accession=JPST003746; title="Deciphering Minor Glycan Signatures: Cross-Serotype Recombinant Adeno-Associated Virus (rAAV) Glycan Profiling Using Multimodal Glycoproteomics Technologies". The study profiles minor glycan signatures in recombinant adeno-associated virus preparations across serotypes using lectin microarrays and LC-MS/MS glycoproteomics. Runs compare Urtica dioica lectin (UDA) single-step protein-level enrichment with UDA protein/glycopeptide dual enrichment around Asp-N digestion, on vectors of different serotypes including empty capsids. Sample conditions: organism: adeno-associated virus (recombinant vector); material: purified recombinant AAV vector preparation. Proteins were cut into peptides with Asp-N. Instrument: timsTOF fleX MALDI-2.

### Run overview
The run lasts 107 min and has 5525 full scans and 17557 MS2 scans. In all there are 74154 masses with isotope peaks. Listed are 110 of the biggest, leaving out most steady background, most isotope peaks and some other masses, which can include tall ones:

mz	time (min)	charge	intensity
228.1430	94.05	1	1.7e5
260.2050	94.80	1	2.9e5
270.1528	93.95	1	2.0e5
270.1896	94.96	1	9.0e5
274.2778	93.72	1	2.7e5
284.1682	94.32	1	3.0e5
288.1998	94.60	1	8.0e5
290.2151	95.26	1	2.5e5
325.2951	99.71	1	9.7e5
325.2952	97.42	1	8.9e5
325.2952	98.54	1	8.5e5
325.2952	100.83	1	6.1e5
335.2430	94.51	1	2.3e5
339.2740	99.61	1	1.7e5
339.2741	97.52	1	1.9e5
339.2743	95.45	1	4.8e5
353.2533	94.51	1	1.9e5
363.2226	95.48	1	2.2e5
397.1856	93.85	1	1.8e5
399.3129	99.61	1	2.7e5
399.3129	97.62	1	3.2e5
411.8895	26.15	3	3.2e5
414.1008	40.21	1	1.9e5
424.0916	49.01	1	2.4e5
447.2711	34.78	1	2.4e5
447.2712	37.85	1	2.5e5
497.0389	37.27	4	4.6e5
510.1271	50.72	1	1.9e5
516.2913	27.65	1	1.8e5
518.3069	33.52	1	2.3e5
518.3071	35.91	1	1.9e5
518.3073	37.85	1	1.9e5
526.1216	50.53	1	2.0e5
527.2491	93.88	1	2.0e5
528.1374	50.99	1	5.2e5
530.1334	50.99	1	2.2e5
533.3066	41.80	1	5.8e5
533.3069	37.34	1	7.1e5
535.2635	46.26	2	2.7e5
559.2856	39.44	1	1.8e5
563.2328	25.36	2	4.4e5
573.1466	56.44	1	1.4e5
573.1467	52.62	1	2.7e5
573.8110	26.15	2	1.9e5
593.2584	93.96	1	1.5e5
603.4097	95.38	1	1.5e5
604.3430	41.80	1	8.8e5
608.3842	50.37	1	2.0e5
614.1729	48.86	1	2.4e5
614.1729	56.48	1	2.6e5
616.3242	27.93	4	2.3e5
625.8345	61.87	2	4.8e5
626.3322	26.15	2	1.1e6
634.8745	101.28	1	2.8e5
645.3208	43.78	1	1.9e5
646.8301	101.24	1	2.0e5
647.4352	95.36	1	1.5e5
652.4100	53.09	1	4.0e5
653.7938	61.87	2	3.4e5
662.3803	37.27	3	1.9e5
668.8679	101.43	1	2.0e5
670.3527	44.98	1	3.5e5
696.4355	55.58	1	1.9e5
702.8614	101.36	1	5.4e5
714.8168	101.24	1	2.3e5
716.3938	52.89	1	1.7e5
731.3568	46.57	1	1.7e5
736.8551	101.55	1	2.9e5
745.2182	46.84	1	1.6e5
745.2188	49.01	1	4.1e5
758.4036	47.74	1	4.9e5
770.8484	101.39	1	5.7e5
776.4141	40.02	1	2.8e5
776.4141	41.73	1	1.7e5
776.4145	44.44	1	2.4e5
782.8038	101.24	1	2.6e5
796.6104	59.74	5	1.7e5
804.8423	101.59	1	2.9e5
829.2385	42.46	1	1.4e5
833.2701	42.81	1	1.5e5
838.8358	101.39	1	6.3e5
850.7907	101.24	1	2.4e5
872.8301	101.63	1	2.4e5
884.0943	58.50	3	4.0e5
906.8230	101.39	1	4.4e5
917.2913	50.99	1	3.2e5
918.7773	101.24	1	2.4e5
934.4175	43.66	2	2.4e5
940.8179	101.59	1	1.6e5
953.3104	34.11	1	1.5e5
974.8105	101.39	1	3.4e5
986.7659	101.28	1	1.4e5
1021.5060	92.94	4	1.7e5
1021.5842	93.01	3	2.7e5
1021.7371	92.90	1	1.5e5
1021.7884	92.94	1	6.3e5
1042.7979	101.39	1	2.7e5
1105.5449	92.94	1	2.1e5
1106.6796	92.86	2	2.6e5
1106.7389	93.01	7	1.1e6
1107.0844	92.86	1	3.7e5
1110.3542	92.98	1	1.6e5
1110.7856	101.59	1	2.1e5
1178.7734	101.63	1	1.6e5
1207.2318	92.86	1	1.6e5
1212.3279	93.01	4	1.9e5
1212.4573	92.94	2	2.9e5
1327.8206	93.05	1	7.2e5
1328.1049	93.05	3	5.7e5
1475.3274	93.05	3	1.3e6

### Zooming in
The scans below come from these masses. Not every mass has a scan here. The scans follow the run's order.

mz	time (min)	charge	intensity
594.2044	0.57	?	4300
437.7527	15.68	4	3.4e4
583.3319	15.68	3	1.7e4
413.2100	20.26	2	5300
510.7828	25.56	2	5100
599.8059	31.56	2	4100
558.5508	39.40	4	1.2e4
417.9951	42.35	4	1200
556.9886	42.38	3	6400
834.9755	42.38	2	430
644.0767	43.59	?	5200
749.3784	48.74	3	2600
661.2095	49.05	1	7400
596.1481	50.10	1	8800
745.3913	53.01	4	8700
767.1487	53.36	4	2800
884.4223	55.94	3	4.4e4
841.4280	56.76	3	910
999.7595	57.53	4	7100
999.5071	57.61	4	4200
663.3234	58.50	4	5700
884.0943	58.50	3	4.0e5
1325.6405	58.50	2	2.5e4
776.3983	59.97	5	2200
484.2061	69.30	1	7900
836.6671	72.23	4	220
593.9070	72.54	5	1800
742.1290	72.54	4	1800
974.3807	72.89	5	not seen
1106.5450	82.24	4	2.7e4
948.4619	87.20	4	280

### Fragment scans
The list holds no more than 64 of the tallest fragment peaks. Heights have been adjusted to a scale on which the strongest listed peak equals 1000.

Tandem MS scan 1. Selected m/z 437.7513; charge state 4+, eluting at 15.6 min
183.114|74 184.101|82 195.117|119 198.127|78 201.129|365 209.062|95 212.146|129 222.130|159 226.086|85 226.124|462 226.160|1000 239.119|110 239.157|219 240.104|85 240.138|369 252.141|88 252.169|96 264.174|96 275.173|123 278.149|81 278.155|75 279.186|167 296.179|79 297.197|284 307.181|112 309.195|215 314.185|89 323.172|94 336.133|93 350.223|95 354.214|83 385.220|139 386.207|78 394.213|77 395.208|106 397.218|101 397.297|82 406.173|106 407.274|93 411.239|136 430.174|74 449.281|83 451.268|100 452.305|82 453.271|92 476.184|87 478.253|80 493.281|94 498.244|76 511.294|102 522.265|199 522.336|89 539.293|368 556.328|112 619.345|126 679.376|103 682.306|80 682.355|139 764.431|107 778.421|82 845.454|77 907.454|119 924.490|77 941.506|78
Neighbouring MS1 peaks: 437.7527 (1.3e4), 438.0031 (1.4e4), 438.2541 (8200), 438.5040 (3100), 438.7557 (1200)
Suggested sequence: DLKPGAPKPKANQQKQ (prob. 0.90)
Interpreted peaks: y2 = 275.173, y5^2+ = 323.172, y3-H2O = 385.220, y3-NH3 = 386.207, b5-H2O = 493.281, b5 = 511.294, y11^2+ = 619.345, b7 = 679.376, y8-NH3 = 924.490, y8 = 941.506

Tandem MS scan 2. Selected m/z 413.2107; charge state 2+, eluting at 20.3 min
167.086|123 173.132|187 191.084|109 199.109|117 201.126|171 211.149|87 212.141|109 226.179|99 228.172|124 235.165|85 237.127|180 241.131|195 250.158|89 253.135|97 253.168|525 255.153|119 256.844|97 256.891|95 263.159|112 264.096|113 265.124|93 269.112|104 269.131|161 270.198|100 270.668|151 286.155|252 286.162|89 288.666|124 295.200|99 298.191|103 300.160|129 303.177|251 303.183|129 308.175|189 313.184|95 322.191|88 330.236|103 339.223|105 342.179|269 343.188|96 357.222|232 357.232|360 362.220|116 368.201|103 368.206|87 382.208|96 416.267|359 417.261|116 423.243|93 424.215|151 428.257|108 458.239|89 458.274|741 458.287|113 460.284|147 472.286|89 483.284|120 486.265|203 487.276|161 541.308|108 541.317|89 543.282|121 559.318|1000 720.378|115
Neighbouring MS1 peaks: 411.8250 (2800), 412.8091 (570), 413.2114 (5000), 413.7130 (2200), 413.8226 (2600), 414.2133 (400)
Suggested sequence: unidentified

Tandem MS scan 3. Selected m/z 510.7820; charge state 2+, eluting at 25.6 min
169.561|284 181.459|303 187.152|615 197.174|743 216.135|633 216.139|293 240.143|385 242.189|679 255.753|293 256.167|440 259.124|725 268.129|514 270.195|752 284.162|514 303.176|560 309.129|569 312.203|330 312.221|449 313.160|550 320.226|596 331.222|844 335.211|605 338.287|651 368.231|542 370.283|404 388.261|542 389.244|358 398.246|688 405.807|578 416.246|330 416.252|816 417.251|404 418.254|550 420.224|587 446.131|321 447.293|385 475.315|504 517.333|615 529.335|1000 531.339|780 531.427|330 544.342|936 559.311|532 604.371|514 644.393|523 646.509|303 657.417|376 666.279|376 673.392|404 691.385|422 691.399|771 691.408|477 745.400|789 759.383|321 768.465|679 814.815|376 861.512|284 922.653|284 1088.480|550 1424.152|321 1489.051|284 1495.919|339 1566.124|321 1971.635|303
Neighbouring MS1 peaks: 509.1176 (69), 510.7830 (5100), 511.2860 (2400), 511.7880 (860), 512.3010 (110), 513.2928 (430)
Suggested sequence: DTISSKLKE (prob. 0.90)
Interpreted peaks: y2-NH3 = 259.124, y3 = 389.244, y4 = 517.333, y5 = 604.371, y6-H2O = 673.392, y6 = 691.399, b7 = 745.400

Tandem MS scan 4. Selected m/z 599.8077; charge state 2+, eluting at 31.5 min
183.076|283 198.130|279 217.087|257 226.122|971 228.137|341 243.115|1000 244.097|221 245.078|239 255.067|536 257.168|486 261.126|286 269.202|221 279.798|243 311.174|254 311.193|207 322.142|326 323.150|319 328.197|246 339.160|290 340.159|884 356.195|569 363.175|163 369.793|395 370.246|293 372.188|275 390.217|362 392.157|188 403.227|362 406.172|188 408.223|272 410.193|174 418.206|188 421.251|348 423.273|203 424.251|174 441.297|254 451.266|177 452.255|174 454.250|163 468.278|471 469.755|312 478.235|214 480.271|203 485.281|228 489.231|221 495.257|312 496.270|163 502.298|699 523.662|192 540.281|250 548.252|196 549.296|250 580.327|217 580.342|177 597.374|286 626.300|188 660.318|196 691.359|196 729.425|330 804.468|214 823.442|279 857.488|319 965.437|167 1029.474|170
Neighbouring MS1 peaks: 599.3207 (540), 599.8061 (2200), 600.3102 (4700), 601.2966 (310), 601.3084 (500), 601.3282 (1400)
Suggested sequence: DEPQNLIKQN (prob. 0.85)
Interpreted peaks: y2-NH3 = 244.097, b2 = 245.078, y3-NH3 = 372.188, b8^2+ = 469.755, y4-NH3 = 485.281, y4 = 502.298, y6 = 729.425, y7 = 857.488

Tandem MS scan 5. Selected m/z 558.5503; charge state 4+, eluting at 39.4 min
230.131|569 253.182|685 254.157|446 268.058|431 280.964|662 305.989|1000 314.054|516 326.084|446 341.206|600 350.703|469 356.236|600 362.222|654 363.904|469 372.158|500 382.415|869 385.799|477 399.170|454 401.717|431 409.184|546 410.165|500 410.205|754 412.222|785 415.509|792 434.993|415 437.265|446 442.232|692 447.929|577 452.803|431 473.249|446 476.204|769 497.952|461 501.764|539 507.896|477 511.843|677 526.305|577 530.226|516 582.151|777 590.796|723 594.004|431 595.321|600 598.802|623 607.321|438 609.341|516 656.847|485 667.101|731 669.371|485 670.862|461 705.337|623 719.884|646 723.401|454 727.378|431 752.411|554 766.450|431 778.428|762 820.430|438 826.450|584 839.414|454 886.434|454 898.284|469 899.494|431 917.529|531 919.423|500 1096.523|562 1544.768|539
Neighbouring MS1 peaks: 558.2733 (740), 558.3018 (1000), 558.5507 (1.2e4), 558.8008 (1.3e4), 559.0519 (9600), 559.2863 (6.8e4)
Suggested sequence: DNLFVSLDRLLLEFVFQY (prob. 0.55)
Interpreted peaks: y12^2+ = 778.428, b8-H2O = 886.434

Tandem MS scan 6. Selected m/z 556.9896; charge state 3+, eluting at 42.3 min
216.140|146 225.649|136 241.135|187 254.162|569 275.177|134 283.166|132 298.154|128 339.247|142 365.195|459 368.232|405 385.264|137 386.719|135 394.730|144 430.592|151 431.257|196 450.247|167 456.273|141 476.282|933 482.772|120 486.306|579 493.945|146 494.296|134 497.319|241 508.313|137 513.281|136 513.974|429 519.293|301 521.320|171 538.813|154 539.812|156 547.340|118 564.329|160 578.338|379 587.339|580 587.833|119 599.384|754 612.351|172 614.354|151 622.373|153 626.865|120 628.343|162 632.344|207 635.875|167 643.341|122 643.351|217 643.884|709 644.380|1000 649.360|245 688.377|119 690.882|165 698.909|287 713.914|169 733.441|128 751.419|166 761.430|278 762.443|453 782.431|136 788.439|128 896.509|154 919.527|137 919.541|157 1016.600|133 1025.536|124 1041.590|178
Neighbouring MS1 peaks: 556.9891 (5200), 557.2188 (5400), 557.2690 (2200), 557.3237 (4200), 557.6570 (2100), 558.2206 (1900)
Suggested sequence: EPRPIGTRYLTRPL (prob. 0.90)
Interpreted peaks: b3-H2O = 365.195, y3-NH3 = 368.232, y4 = 486.306, y13^3+ = 513.974, internal PRPIG = 521.320, y9^2+ = 538.813, y5 = 599.384, b6-H2O = 632.344, y11^2+ = 643.884, y11^2+ isotope = 644.380, internal PIGTRY = 688.377, b7 = 751.419, y6 = 762.443

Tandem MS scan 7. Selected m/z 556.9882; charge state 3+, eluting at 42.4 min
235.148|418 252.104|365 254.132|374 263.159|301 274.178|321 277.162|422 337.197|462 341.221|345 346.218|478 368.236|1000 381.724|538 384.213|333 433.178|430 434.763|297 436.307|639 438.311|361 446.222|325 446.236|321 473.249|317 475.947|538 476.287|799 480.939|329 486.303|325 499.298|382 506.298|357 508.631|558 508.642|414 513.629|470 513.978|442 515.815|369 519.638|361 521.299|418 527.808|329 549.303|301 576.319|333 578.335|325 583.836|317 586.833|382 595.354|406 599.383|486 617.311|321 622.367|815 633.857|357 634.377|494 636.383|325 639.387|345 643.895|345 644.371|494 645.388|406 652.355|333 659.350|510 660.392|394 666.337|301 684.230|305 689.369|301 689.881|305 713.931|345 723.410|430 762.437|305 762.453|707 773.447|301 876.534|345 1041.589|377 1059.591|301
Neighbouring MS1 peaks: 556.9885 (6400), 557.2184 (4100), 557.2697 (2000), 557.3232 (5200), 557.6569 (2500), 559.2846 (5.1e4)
The same precursor as scan 6 and at about the same time. Recurring here: scan 6's y4, y5, y6, y11^2+ and y13^3+.
Suggested sequence: EPRPIGTRYLTRPL (prob. 0.85)
Interpreted peaks: y3-NH3 = 368.236, y6^2+ = 381.724, y4 = 486.303, y13^3+ = 513.978, b5-NH3 = 576.319, y10-NH3^2+ = 586.833, y10^2+ = 595.354, y5 = 599.383, b11-H2O^2+ = 633.857, y11^2+ = 643.895, y6 = 762.453, y9-NH3 = 1059.591

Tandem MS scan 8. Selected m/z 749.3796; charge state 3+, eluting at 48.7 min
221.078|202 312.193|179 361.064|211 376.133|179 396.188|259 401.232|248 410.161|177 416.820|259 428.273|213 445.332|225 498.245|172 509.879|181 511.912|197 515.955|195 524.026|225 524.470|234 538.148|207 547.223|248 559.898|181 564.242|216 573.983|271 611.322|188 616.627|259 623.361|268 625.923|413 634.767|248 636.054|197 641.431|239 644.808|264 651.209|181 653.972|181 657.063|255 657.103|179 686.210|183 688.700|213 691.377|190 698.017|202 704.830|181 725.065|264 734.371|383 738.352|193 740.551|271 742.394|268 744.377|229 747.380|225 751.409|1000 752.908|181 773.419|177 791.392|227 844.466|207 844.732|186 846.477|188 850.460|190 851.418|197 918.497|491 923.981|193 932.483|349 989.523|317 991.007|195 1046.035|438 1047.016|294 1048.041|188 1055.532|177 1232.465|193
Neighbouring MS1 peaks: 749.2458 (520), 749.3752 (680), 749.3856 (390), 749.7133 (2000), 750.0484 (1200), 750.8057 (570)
Suggested sequence: DRVITTSTRTWALPTYNNH (prob. 0.60)
Interpreted peaks: y4 = 547.223, b13^2+ = 751.409, b7 = 773.419, b15^2+ = 850.460, b18^2+ = 1046.035

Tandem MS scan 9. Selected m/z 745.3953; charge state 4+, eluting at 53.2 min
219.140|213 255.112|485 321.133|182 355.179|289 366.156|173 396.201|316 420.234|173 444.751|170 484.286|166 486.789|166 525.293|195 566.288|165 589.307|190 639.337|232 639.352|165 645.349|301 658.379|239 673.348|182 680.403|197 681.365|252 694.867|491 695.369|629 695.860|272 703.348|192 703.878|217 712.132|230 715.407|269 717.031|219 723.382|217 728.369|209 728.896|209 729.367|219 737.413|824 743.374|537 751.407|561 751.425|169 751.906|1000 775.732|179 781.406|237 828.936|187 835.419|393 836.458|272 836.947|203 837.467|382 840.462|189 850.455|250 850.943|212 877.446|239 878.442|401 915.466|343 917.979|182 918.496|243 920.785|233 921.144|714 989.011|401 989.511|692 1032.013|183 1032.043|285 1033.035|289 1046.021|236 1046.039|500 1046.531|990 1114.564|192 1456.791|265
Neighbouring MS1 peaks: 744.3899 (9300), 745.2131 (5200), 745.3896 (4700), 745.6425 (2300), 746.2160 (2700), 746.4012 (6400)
Suggested sequence: DRVITTSTRTWALPTYNNHLYKQIS (prob. 0.90)
Interpreted peaks: b2-NH3 = 255.112, y7^2+ = 444.751, b4 = 484.286, b12^2+ = 694.867, b12^2+ isotope = 695.369, b19^3+ = 743.374, b13^2+ = 751.407, y6 = 751.425, b13^2+ isotope = 751.906, b21^3+ = 835.419, b15^2+ = 850.455, y15-H2O^2+ = 915.466, b17^2+ = 989.011, b17^2+ isotope = 989.511, b18^2+ = 1046.039, b19^2+ = 1114.564

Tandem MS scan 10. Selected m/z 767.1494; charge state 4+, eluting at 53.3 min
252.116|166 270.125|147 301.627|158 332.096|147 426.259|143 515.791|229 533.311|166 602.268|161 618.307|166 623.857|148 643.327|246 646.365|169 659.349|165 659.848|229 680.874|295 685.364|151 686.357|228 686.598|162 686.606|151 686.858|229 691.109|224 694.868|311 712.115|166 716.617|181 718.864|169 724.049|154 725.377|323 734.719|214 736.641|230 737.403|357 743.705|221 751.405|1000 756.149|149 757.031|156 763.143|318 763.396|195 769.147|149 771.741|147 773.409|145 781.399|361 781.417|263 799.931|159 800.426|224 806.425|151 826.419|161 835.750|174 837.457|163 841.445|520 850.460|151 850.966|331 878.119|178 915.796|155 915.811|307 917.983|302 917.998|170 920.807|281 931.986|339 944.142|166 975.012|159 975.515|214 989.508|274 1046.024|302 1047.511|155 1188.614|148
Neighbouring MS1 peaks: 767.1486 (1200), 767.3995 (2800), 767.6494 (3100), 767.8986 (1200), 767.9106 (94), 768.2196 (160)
Against scan 9, this peptide measures about 87.02 Da heavier. Recurring here: scan 9's b12^2+, b13^2+, b15^2+ and b18^2+.
Suggested sequence: DRVITTSTRTWALPTYNNHLYKQISS (prob. 0.90)
Interpreted peaks: b11^2+ = 659.349, b11^2+ isotope = 659.848, b12-NH3^2+ = 686.357, b12-NH3^2+ isotope = 686.858, b12^2+ = 694.868, y6 = 725.377, b13^2+ = 751.405, b7 = 773.409, b14^2+ = 799.931, b14^2+ isotope = 800.426, b15-H2O^2+ = 841.445, b15^2+ = 850.460, b22^3+ = 878.119, b23^3+ = 920.807, b16^2+ = 931.986, y8 = 975.515, b18^2+ = 1046.024

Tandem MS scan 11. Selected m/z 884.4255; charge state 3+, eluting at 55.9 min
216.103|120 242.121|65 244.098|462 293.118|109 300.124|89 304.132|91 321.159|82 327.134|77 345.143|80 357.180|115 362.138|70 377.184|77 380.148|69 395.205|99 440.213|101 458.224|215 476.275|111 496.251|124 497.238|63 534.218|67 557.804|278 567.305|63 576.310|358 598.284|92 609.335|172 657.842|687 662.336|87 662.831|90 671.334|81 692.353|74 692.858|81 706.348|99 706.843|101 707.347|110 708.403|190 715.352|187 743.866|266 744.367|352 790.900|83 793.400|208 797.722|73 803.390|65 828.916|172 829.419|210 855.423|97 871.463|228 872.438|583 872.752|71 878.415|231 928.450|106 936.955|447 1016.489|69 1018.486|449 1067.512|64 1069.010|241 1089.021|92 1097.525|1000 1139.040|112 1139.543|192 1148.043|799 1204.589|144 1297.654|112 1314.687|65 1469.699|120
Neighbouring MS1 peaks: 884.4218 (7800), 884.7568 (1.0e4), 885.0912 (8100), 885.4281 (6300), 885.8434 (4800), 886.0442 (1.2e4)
Suggested sequence: DGALTGTYESAVGN[Deamidated]AESRYVLTGRY (prob. 0.99)
Interpreted peaks: b3 = 244.098, y2-NH3 = 321.159, b4 = 357.180, internal YES = 380.148, y3 = 395.205, b5-H2O = 440.213, b5 = 458.224, y4 = 496.251, b6-H2O = 497.238, y9^2+ = 557.804, b7-H2O = 598.284, y5 = 609.335, y11^2+ = 657.842, y12-H2O^2+ = 706.348, y12-NH3^2+ = 706.843, y12-NH3^2+ isotope = 707.347, y6 = 708.403, y12^2+ = 715.352, y13^2+ = 743.866, y13^2+ isotope = 744.367, y14^2+ = 793.400, y22^3+ = 803.390, y15^2+ = 828.916, y15^2+ isotope = 829.419, y7 = 871.463, y16^2+ = 872.438, prec-H2O^3+ = 878.415, y17-NH3^2+ = 928.450, y17^2+ = 936.955, y18^2+ = 1018.486, y19^2+ = 1069.010, y20-NH3^2+ = 1089.021, y20^2+ = 1097.525, y21-H2O^2+ = 1139.040, y21-NH3^2+ = 1139.543, y21^2+ = 1148.043, y22^2+ = 1204.589, y11-NH3 = 1297.654, y11 = 1314.687, y13-NH3 = 1469.699

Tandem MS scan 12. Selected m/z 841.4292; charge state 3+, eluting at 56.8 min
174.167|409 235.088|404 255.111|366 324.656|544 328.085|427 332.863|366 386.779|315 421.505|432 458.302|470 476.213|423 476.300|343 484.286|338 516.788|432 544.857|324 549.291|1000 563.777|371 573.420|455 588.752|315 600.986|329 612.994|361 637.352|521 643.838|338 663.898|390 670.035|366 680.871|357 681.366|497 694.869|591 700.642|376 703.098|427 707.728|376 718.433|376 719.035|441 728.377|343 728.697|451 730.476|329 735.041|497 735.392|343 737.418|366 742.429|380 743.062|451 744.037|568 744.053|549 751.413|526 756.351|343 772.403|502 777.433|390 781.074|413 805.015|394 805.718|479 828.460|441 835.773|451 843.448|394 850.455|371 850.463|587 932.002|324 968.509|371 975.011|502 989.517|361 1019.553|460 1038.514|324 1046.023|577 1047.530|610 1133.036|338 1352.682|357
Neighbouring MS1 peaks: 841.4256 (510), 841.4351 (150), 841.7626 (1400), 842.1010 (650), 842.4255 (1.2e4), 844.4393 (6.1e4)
Against scan 9, the neutral mass is about 456.29 Da lighter. The peaks in common include scan 9's b4, b12^2+, b13^2+, b15^2+ and b18^2+.
Suggested sequence: DRVITTSTRTWALPTYNNHLY (prob. 0.90)
Interpreted peaks: b2-NH3 = 255.111, b4 = 484.286, b12^2+ = 694.869, b13^2+ = 751.413, b15^2+ = 850.463, b16^2+ = 932.002, b18^2+ = 1046.023

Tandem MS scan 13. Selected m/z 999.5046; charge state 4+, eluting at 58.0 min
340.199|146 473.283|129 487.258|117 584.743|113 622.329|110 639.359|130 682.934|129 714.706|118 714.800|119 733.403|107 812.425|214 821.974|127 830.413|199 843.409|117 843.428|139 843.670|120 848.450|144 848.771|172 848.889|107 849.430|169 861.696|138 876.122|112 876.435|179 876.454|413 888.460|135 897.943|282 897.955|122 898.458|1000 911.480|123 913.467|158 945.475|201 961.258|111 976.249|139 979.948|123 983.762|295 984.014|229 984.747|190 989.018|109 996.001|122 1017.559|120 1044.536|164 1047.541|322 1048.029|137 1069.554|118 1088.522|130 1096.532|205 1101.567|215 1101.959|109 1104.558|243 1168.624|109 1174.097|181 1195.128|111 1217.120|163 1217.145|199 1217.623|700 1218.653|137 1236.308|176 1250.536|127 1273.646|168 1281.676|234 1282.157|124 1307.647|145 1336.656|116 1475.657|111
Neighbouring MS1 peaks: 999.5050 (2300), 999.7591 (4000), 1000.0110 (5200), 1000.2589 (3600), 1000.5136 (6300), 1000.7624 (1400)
Suggested sequence: DLLFSRGSPAGM[+15.9949]SVQPKNWLPGPC[+45.9877]YRQQRVSKTKT (prob. 0.90)
Interpreted peaks: internal PKN = 340.199, b9^2+ = 487.258, internal PKNWL = 639.359, b16^2+ = 830.413, y14^2+ = 849.430, b8 = 876.454, y15^2+ = 897.955, b10 = 1044.536, y17^2+ = 1047.541, y28^3+ = 1069.554, b11 = 1101.567, y18^2+ = 1104.558, y19^2+ = 1168.624, y20^2+ = 1217.145, b23-H2O^2+ = 1217.623

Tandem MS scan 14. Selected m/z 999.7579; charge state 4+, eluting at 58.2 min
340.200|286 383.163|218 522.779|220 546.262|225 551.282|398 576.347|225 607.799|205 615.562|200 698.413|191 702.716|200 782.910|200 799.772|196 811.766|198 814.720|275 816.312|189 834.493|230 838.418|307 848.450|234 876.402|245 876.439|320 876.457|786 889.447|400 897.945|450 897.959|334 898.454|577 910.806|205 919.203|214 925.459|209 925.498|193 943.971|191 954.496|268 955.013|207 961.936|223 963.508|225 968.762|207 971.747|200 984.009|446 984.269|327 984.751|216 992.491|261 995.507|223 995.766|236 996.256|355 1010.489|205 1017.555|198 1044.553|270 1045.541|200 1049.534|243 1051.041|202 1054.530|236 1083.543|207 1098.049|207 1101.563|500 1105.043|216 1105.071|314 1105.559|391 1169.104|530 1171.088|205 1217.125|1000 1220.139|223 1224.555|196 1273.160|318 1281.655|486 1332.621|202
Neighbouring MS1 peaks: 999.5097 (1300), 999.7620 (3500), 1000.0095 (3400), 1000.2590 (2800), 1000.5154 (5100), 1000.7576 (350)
Suggested sequence: DLLFSRGSPAGM[+15.9949]SVQ[+0.9840]PKNWLPGPC[+45.9877]YRQQRVSKTKT (prob. 0.25) or DLLFSRGSPAGM[+15.9949]SVQPKN[+0.9840]WLPGPC[+45.9877]YRQQRVSKTKT (prob. 0.15) or DLLFSRGSPAGM[+15.9949]SVQPKNWLPGPC[+45.9877]YRQQRVSKTKT as its M+1 isotope (prob. 0.05) or DLLFSRGSPAGM[+15.9949]SVQPKNWLPGPC[+45.9877]YRQ[+0.9840]QRVSKTKT (prob. 0.05)
Interpreted peaks for the leading candidate: internal PKN = 340.200, b10^2+ = 522.779, b11^2+ = 551.282, y20^3+ = 811.766, b8 = 876.457, y15-NH3^2+ = 889.447, y15^2+ = 897.959, y15^2+ isotope = 898.454, y16^2+ = 954.496, prec-NH3^4+ = 995.507, prec-NH3^4+ isotope = 995.766, b10 = 1044.553, b11-H2O = 1083.543, b11 = 1101.563, y20^2+ = 1217.125, y21-NH3^2+ = 1273.160, y21^2+ = 1281.655

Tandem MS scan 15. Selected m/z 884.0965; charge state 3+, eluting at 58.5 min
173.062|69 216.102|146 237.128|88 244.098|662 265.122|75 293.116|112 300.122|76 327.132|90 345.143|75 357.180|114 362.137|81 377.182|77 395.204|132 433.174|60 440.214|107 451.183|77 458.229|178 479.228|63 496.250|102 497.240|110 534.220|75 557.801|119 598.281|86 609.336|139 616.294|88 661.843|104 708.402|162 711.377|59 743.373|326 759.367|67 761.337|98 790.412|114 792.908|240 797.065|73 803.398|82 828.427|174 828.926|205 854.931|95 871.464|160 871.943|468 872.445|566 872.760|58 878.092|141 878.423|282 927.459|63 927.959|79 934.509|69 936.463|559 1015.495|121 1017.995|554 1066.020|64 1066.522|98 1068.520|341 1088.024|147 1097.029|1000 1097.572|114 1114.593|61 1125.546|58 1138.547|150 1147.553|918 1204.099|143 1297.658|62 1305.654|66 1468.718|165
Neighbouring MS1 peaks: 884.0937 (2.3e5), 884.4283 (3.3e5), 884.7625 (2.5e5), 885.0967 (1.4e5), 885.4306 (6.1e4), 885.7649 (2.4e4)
Against scan 11, this peptide measures about 0.99 Da lighter. Recurring here: scan 11's b4, y3, y4, y5, y6, y7 and y9^2+. Shifted by that mass, divided by the ion's charge: that scan's y13^2+ to 743.373, y14^2+ to 792.908, y15^2+ to 828.427, y16^2+ to 871.943, y17^2+ to 936.463.
Suggested sequence: DGALTGTYESAVGNAESRYVLTGRY (prob. 0.99)
Interpreted peaks: b4 = 357.180, y3 = 395.204, b5-H2O = 440.214, internal GTYE = 451.183, y4-NH3 = 479.228, y4 = 496.250, y9^2+ = 557.801, b7-H2O = 598.281, y5 = 609.336, b7 = 616.294, y6 = 708.402, y13^2+ = 743.373, b8-H2O = 761.337, y14^2+ = 792.908, y15^2+ = 828.427, y15^2+ isotope = 828.926, y7 = 871.464, y16^2+ = 871.943, y16^2+ isotope = 872.445, prec-H2O^3+ = 878.092, prec-NH3^3+ = 878.423, y17-H2O^2+ = 927.459, y17-NH3^2+ = 927.959, y17^2+ = 936.463, y18^2+ = 1017.995, y19^2+ = 1068.520, y20-H2O^2+ = 1088.024, y20^2+ = 1097.029, y9-NH3 = 1097.572, y9 = 1114.593, y21-H2O^2+ = 1138.547, y21^2+ = 1147.553, y22^2+ = 1204.099, y11-NH3 = 1297.658, y13-NH3 = 1468.718

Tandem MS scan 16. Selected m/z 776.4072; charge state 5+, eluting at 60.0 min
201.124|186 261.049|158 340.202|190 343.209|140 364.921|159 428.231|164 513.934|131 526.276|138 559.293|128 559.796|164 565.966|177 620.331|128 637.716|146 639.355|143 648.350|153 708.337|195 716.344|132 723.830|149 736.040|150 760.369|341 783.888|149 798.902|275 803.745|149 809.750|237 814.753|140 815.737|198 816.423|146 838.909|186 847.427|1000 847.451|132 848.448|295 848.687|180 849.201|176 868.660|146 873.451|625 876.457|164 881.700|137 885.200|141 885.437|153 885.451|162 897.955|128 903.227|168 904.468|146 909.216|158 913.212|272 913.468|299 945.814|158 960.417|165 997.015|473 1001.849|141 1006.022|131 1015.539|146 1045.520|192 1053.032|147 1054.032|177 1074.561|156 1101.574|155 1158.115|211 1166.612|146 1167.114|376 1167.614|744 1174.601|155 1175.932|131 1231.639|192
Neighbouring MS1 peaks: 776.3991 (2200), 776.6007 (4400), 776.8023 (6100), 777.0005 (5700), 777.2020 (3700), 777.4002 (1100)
Suggested sequence: DLLFSRGSPAGMSVQPKNWLPGPC[+45.9877]YRQQRVSKTK (prob. 0.60)
Interpreted peaks: a2 = 201.124, internal RVS = 343.209, y12^3+ = 513.934, internal PKNW = 526.276, y13^2+ = 798.902, y14-NH3^2+ = 838.909, y14^2+ = 847.427, b8 = 876.457, y16^2+ = 997.015, y17-NH3^2+ = 1045.520, y17^2+ = 1054.032, b11 = 1101.574, y19-NH3^2+ = 1158.115, y19^2+ = 1166.612, y19^2+ isotope = 1167.114, y19^2+ 2nd isotope = 1167.614

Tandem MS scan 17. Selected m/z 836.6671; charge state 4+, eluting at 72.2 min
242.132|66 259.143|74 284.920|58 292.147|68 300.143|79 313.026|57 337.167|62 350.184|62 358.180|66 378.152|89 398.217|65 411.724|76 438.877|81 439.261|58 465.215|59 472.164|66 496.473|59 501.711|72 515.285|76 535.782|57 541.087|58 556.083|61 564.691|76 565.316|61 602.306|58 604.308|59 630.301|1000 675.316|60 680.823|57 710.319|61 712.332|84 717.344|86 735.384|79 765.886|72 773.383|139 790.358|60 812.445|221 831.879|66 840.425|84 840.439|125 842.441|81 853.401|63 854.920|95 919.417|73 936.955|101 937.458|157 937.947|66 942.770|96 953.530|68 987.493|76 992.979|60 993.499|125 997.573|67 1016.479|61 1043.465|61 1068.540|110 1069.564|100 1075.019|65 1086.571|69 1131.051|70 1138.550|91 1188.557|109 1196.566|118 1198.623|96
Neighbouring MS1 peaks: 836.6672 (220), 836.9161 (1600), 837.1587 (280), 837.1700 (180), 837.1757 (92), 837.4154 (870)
Suggested sequence: DRLMNPLIDQYLYYLNRTQNQSGSAQNK (prob. 0.90)
Interpreted peaks: y7-H2O^2+ = 337.167, b7-H2O^2+ = 411.724, a5 = 602.306, y6 = 604.308, b5 = 630.301, b6-NH3 = 710.319, y14^2+ = 773.383, a7 = 812.445, b7 = 840.439, b20^3+ = 842.441, y15^2+ = 854.920, b8 = 953.530, y17^2+ = 992.979, b9 = 1068.540, y19^2+ = 1138.550

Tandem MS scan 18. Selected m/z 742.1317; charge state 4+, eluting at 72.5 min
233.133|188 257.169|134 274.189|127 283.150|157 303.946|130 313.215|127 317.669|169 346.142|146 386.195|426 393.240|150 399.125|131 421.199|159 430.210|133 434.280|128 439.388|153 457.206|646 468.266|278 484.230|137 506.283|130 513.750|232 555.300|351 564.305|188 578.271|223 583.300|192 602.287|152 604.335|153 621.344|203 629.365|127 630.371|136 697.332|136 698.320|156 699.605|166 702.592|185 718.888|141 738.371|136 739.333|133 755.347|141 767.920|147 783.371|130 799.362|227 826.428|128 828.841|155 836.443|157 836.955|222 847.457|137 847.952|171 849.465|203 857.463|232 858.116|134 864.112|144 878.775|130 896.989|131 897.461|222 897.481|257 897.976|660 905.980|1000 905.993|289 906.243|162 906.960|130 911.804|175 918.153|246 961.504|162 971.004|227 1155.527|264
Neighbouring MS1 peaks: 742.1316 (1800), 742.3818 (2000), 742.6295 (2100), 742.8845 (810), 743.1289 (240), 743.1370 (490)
Suggested sequence: DTSTRTHNLEPYFESFINNLRRRV (prob. 0.90)
Interpreted peaks: y2 = 274.189, b8^2+ = 457.206, b9^2+ = 513.750, b10^2+ = 578.271, y14^3+ = 604.335, y10-NH3^2+ = 629.365, b7 = 799.362, y13^2+ = 857.463, y14-H2O^2+ = 896.989, y14-NH3^2+ = 897.481, y14^2+ = 905.993, y15-H2O^2+ = 961.504, b10 = 1155.527

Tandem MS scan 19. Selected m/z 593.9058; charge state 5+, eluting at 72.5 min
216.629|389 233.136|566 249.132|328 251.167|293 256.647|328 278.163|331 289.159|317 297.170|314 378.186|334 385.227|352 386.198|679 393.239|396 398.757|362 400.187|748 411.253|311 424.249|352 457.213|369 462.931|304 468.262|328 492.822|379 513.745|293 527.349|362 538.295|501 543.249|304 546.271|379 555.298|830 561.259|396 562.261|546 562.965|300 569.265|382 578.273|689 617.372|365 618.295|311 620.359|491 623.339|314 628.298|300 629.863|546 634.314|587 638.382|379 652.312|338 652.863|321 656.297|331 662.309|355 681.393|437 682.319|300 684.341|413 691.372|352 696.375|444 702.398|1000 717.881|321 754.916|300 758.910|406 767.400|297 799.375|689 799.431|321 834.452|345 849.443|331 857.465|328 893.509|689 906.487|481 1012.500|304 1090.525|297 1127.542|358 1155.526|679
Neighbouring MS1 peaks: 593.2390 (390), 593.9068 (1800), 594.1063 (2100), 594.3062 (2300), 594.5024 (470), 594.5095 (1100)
The same neutral mass as scan 18, in a different charge state and at about the same time. The peaks in common include that scan's b7, b8^2+, b9^2+, b10, b10^2+ and y13^2+.
Suggested sequence: DTSTRTHNLEPYFESFINNLRRRV (prob. 0.90)
Interpreted peaks: b7^2+ = 400.187, b8^2+ = 457.213, b9^2+ = 513.745, b5-H2O = 543.249, b5 = 561.259, b10-H2O^2+ = 569.265, b10^2+ = 578.273, b11-NH3^2+ = 618.295, a6 = 634.314, b6 = 662.309, y11^2+ = 702.398, b7 = 799.375, y13^2+ = 857.465, a10 = 1127.542, b10 = 1155.526

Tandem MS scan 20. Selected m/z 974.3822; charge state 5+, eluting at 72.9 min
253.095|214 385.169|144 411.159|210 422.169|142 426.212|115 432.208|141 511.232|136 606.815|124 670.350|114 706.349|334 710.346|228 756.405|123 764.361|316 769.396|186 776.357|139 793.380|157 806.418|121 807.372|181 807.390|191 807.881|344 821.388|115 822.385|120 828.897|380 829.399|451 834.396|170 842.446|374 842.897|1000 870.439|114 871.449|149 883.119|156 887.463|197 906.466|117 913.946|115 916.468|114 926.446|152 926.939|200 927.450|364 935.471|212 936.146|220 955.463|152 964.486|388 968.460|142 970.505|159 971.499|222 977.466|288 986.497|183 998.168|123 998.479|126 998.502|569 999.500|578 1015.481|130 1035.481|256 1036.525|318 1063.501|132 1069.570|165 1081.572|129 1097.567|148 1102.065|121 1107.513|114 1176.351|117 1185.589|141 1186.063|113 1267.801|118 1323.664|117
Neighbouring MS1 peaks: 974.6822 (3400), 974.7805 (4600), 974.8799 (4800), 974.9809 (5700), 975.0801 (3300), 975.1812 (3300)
Suggested sequence: none found

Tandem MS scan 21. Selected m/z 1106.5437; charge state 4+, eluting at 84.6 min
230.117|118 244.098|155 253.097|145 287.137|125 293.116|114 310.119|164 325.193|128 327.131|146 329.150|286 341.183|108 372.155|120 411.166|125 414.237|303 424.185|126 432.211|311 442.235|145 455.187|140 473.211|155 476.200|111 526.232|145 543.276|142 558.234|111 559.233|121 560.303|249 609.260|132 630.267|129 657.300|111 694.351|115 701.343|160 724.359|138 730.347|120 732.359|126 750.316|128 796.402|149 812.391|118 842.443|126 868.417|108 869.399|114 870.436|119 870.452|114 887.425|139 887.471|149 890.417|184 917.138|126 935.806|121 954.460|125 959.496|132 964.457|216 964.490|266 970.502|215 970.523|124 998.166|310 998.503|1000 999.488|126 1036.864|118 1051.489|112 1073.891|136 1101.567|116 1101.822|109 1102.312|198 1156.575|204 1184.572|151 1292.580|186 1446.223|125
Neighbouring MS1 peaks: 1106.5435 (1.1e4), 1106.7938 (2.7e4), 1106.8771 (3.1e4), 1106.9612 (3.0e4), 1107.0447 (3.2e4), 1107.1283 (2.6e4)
Suggested sequence: DNGNFRLFLEQIHVLENSLVLKFHTVRDEEC[+45.9877]SELSM[+15.9949]V (prob. 0.55)
Interpreted peaks: b12^2+ = 724.359, b14^2+ = 842.443, b8 = 964.457

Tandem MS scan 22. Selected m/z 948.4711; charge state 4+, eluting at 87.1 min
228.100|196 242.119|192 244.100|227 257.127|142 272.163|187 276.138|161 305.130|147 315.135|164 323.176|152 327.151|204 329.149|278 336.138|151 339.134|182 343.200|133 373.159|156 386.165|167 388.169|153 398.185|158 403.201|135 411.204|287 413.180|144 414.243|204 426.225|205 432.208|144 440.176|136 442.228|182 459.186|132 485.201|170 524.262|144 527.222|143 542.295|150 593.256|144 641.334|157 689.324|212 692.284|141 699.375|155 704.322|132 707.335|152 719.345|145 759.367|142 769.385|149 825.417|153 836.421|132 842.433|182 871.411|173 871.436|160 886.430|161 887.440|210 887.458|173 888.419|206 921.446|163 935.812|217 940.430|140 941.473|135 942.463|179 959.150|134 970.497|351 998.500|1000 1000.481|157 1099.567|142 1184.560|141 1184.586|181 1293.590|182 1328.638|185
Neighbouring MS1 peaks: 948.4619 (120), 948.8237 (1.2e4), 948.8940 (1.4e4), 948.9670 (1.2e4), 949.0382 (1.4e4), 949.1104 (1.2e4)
Suggested sequence: unidentified

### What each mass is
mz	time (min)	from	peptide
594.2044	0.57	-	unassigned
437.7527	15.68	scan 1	DLKPGAPKPKANQQKQ
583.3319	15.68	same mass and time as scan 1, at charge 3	DLKPGAPKPKANQQKQ
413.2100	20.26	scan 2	unassigned
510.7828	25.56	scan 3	DTISSKLKE
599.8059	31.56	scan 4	DEPQNLIKQN
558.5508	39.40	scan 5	DNLFVSLDRLLLEFVFQY (uncertain)
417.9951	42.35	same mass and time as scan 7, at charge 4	EPRPIGTRYLTRPL
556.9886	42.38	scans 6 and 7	EPRPIGTRYLTRPL
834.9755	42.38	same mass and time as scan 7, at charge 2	EPRPIGTRYLTRPL
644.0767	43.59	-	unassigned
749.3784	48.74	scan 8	DRVITTSTRTWALPTYNNH (uncertain)
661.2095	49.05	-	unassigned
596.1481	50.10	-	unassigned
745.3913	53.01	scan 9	DRVITTSTRTWALPTYNNHLYKQIS
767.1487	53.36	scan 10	DRVITTSTRTWALPTYNNHLYKQISS
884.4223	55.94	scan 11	DGALTGTYESAVGN[Deamidated]AESRYVLTGRY
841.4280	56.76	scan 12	DRVITTSTRTWALPTYNNHLY
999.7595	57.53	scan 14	DLLFSRGSPAGM[+15.9949]SVQ[+0.9840]PKNWLPGPC[+45.9877]YRQQRVSKTKT (only a guess)
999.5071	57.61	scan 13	DLLFSRGSPAGM[+15.9949]SVQPKNWLPGPC[+45.9877]YRQQRVSKTKT
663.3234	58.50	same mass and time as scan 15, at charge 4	DGALTGTYESAVGNAESRYVLTGRY
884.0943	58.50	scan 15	DGALTGTYESAVGNAESRYVLTGRY
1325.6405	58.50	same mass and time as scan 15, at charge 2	DGALTGTYESAVGNAESRYVLTGRY
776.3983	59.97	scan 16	DLLFSRGSPAGMSVQPKNWLPGPC[+45.9877]YRQQRVSKTK (uncertain)
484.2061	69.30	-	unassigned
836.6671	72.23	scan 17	DRLMNPLIDQYLYYLNRTQNQSGSAQNK
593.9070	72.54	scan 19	DTSTRTHNLEPYFESFINNLRRRV
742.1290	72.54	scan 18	DTSTRTHNLEPYFESFINNLRRRV
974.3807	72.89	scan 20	unassigned
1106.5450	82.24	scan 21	DNGNFRLFLEQIHVLENSLVLKFHTVRDEEC[+45.9877]SELSM[+15.9949]V (uncertain)
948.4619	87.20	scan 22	unassigned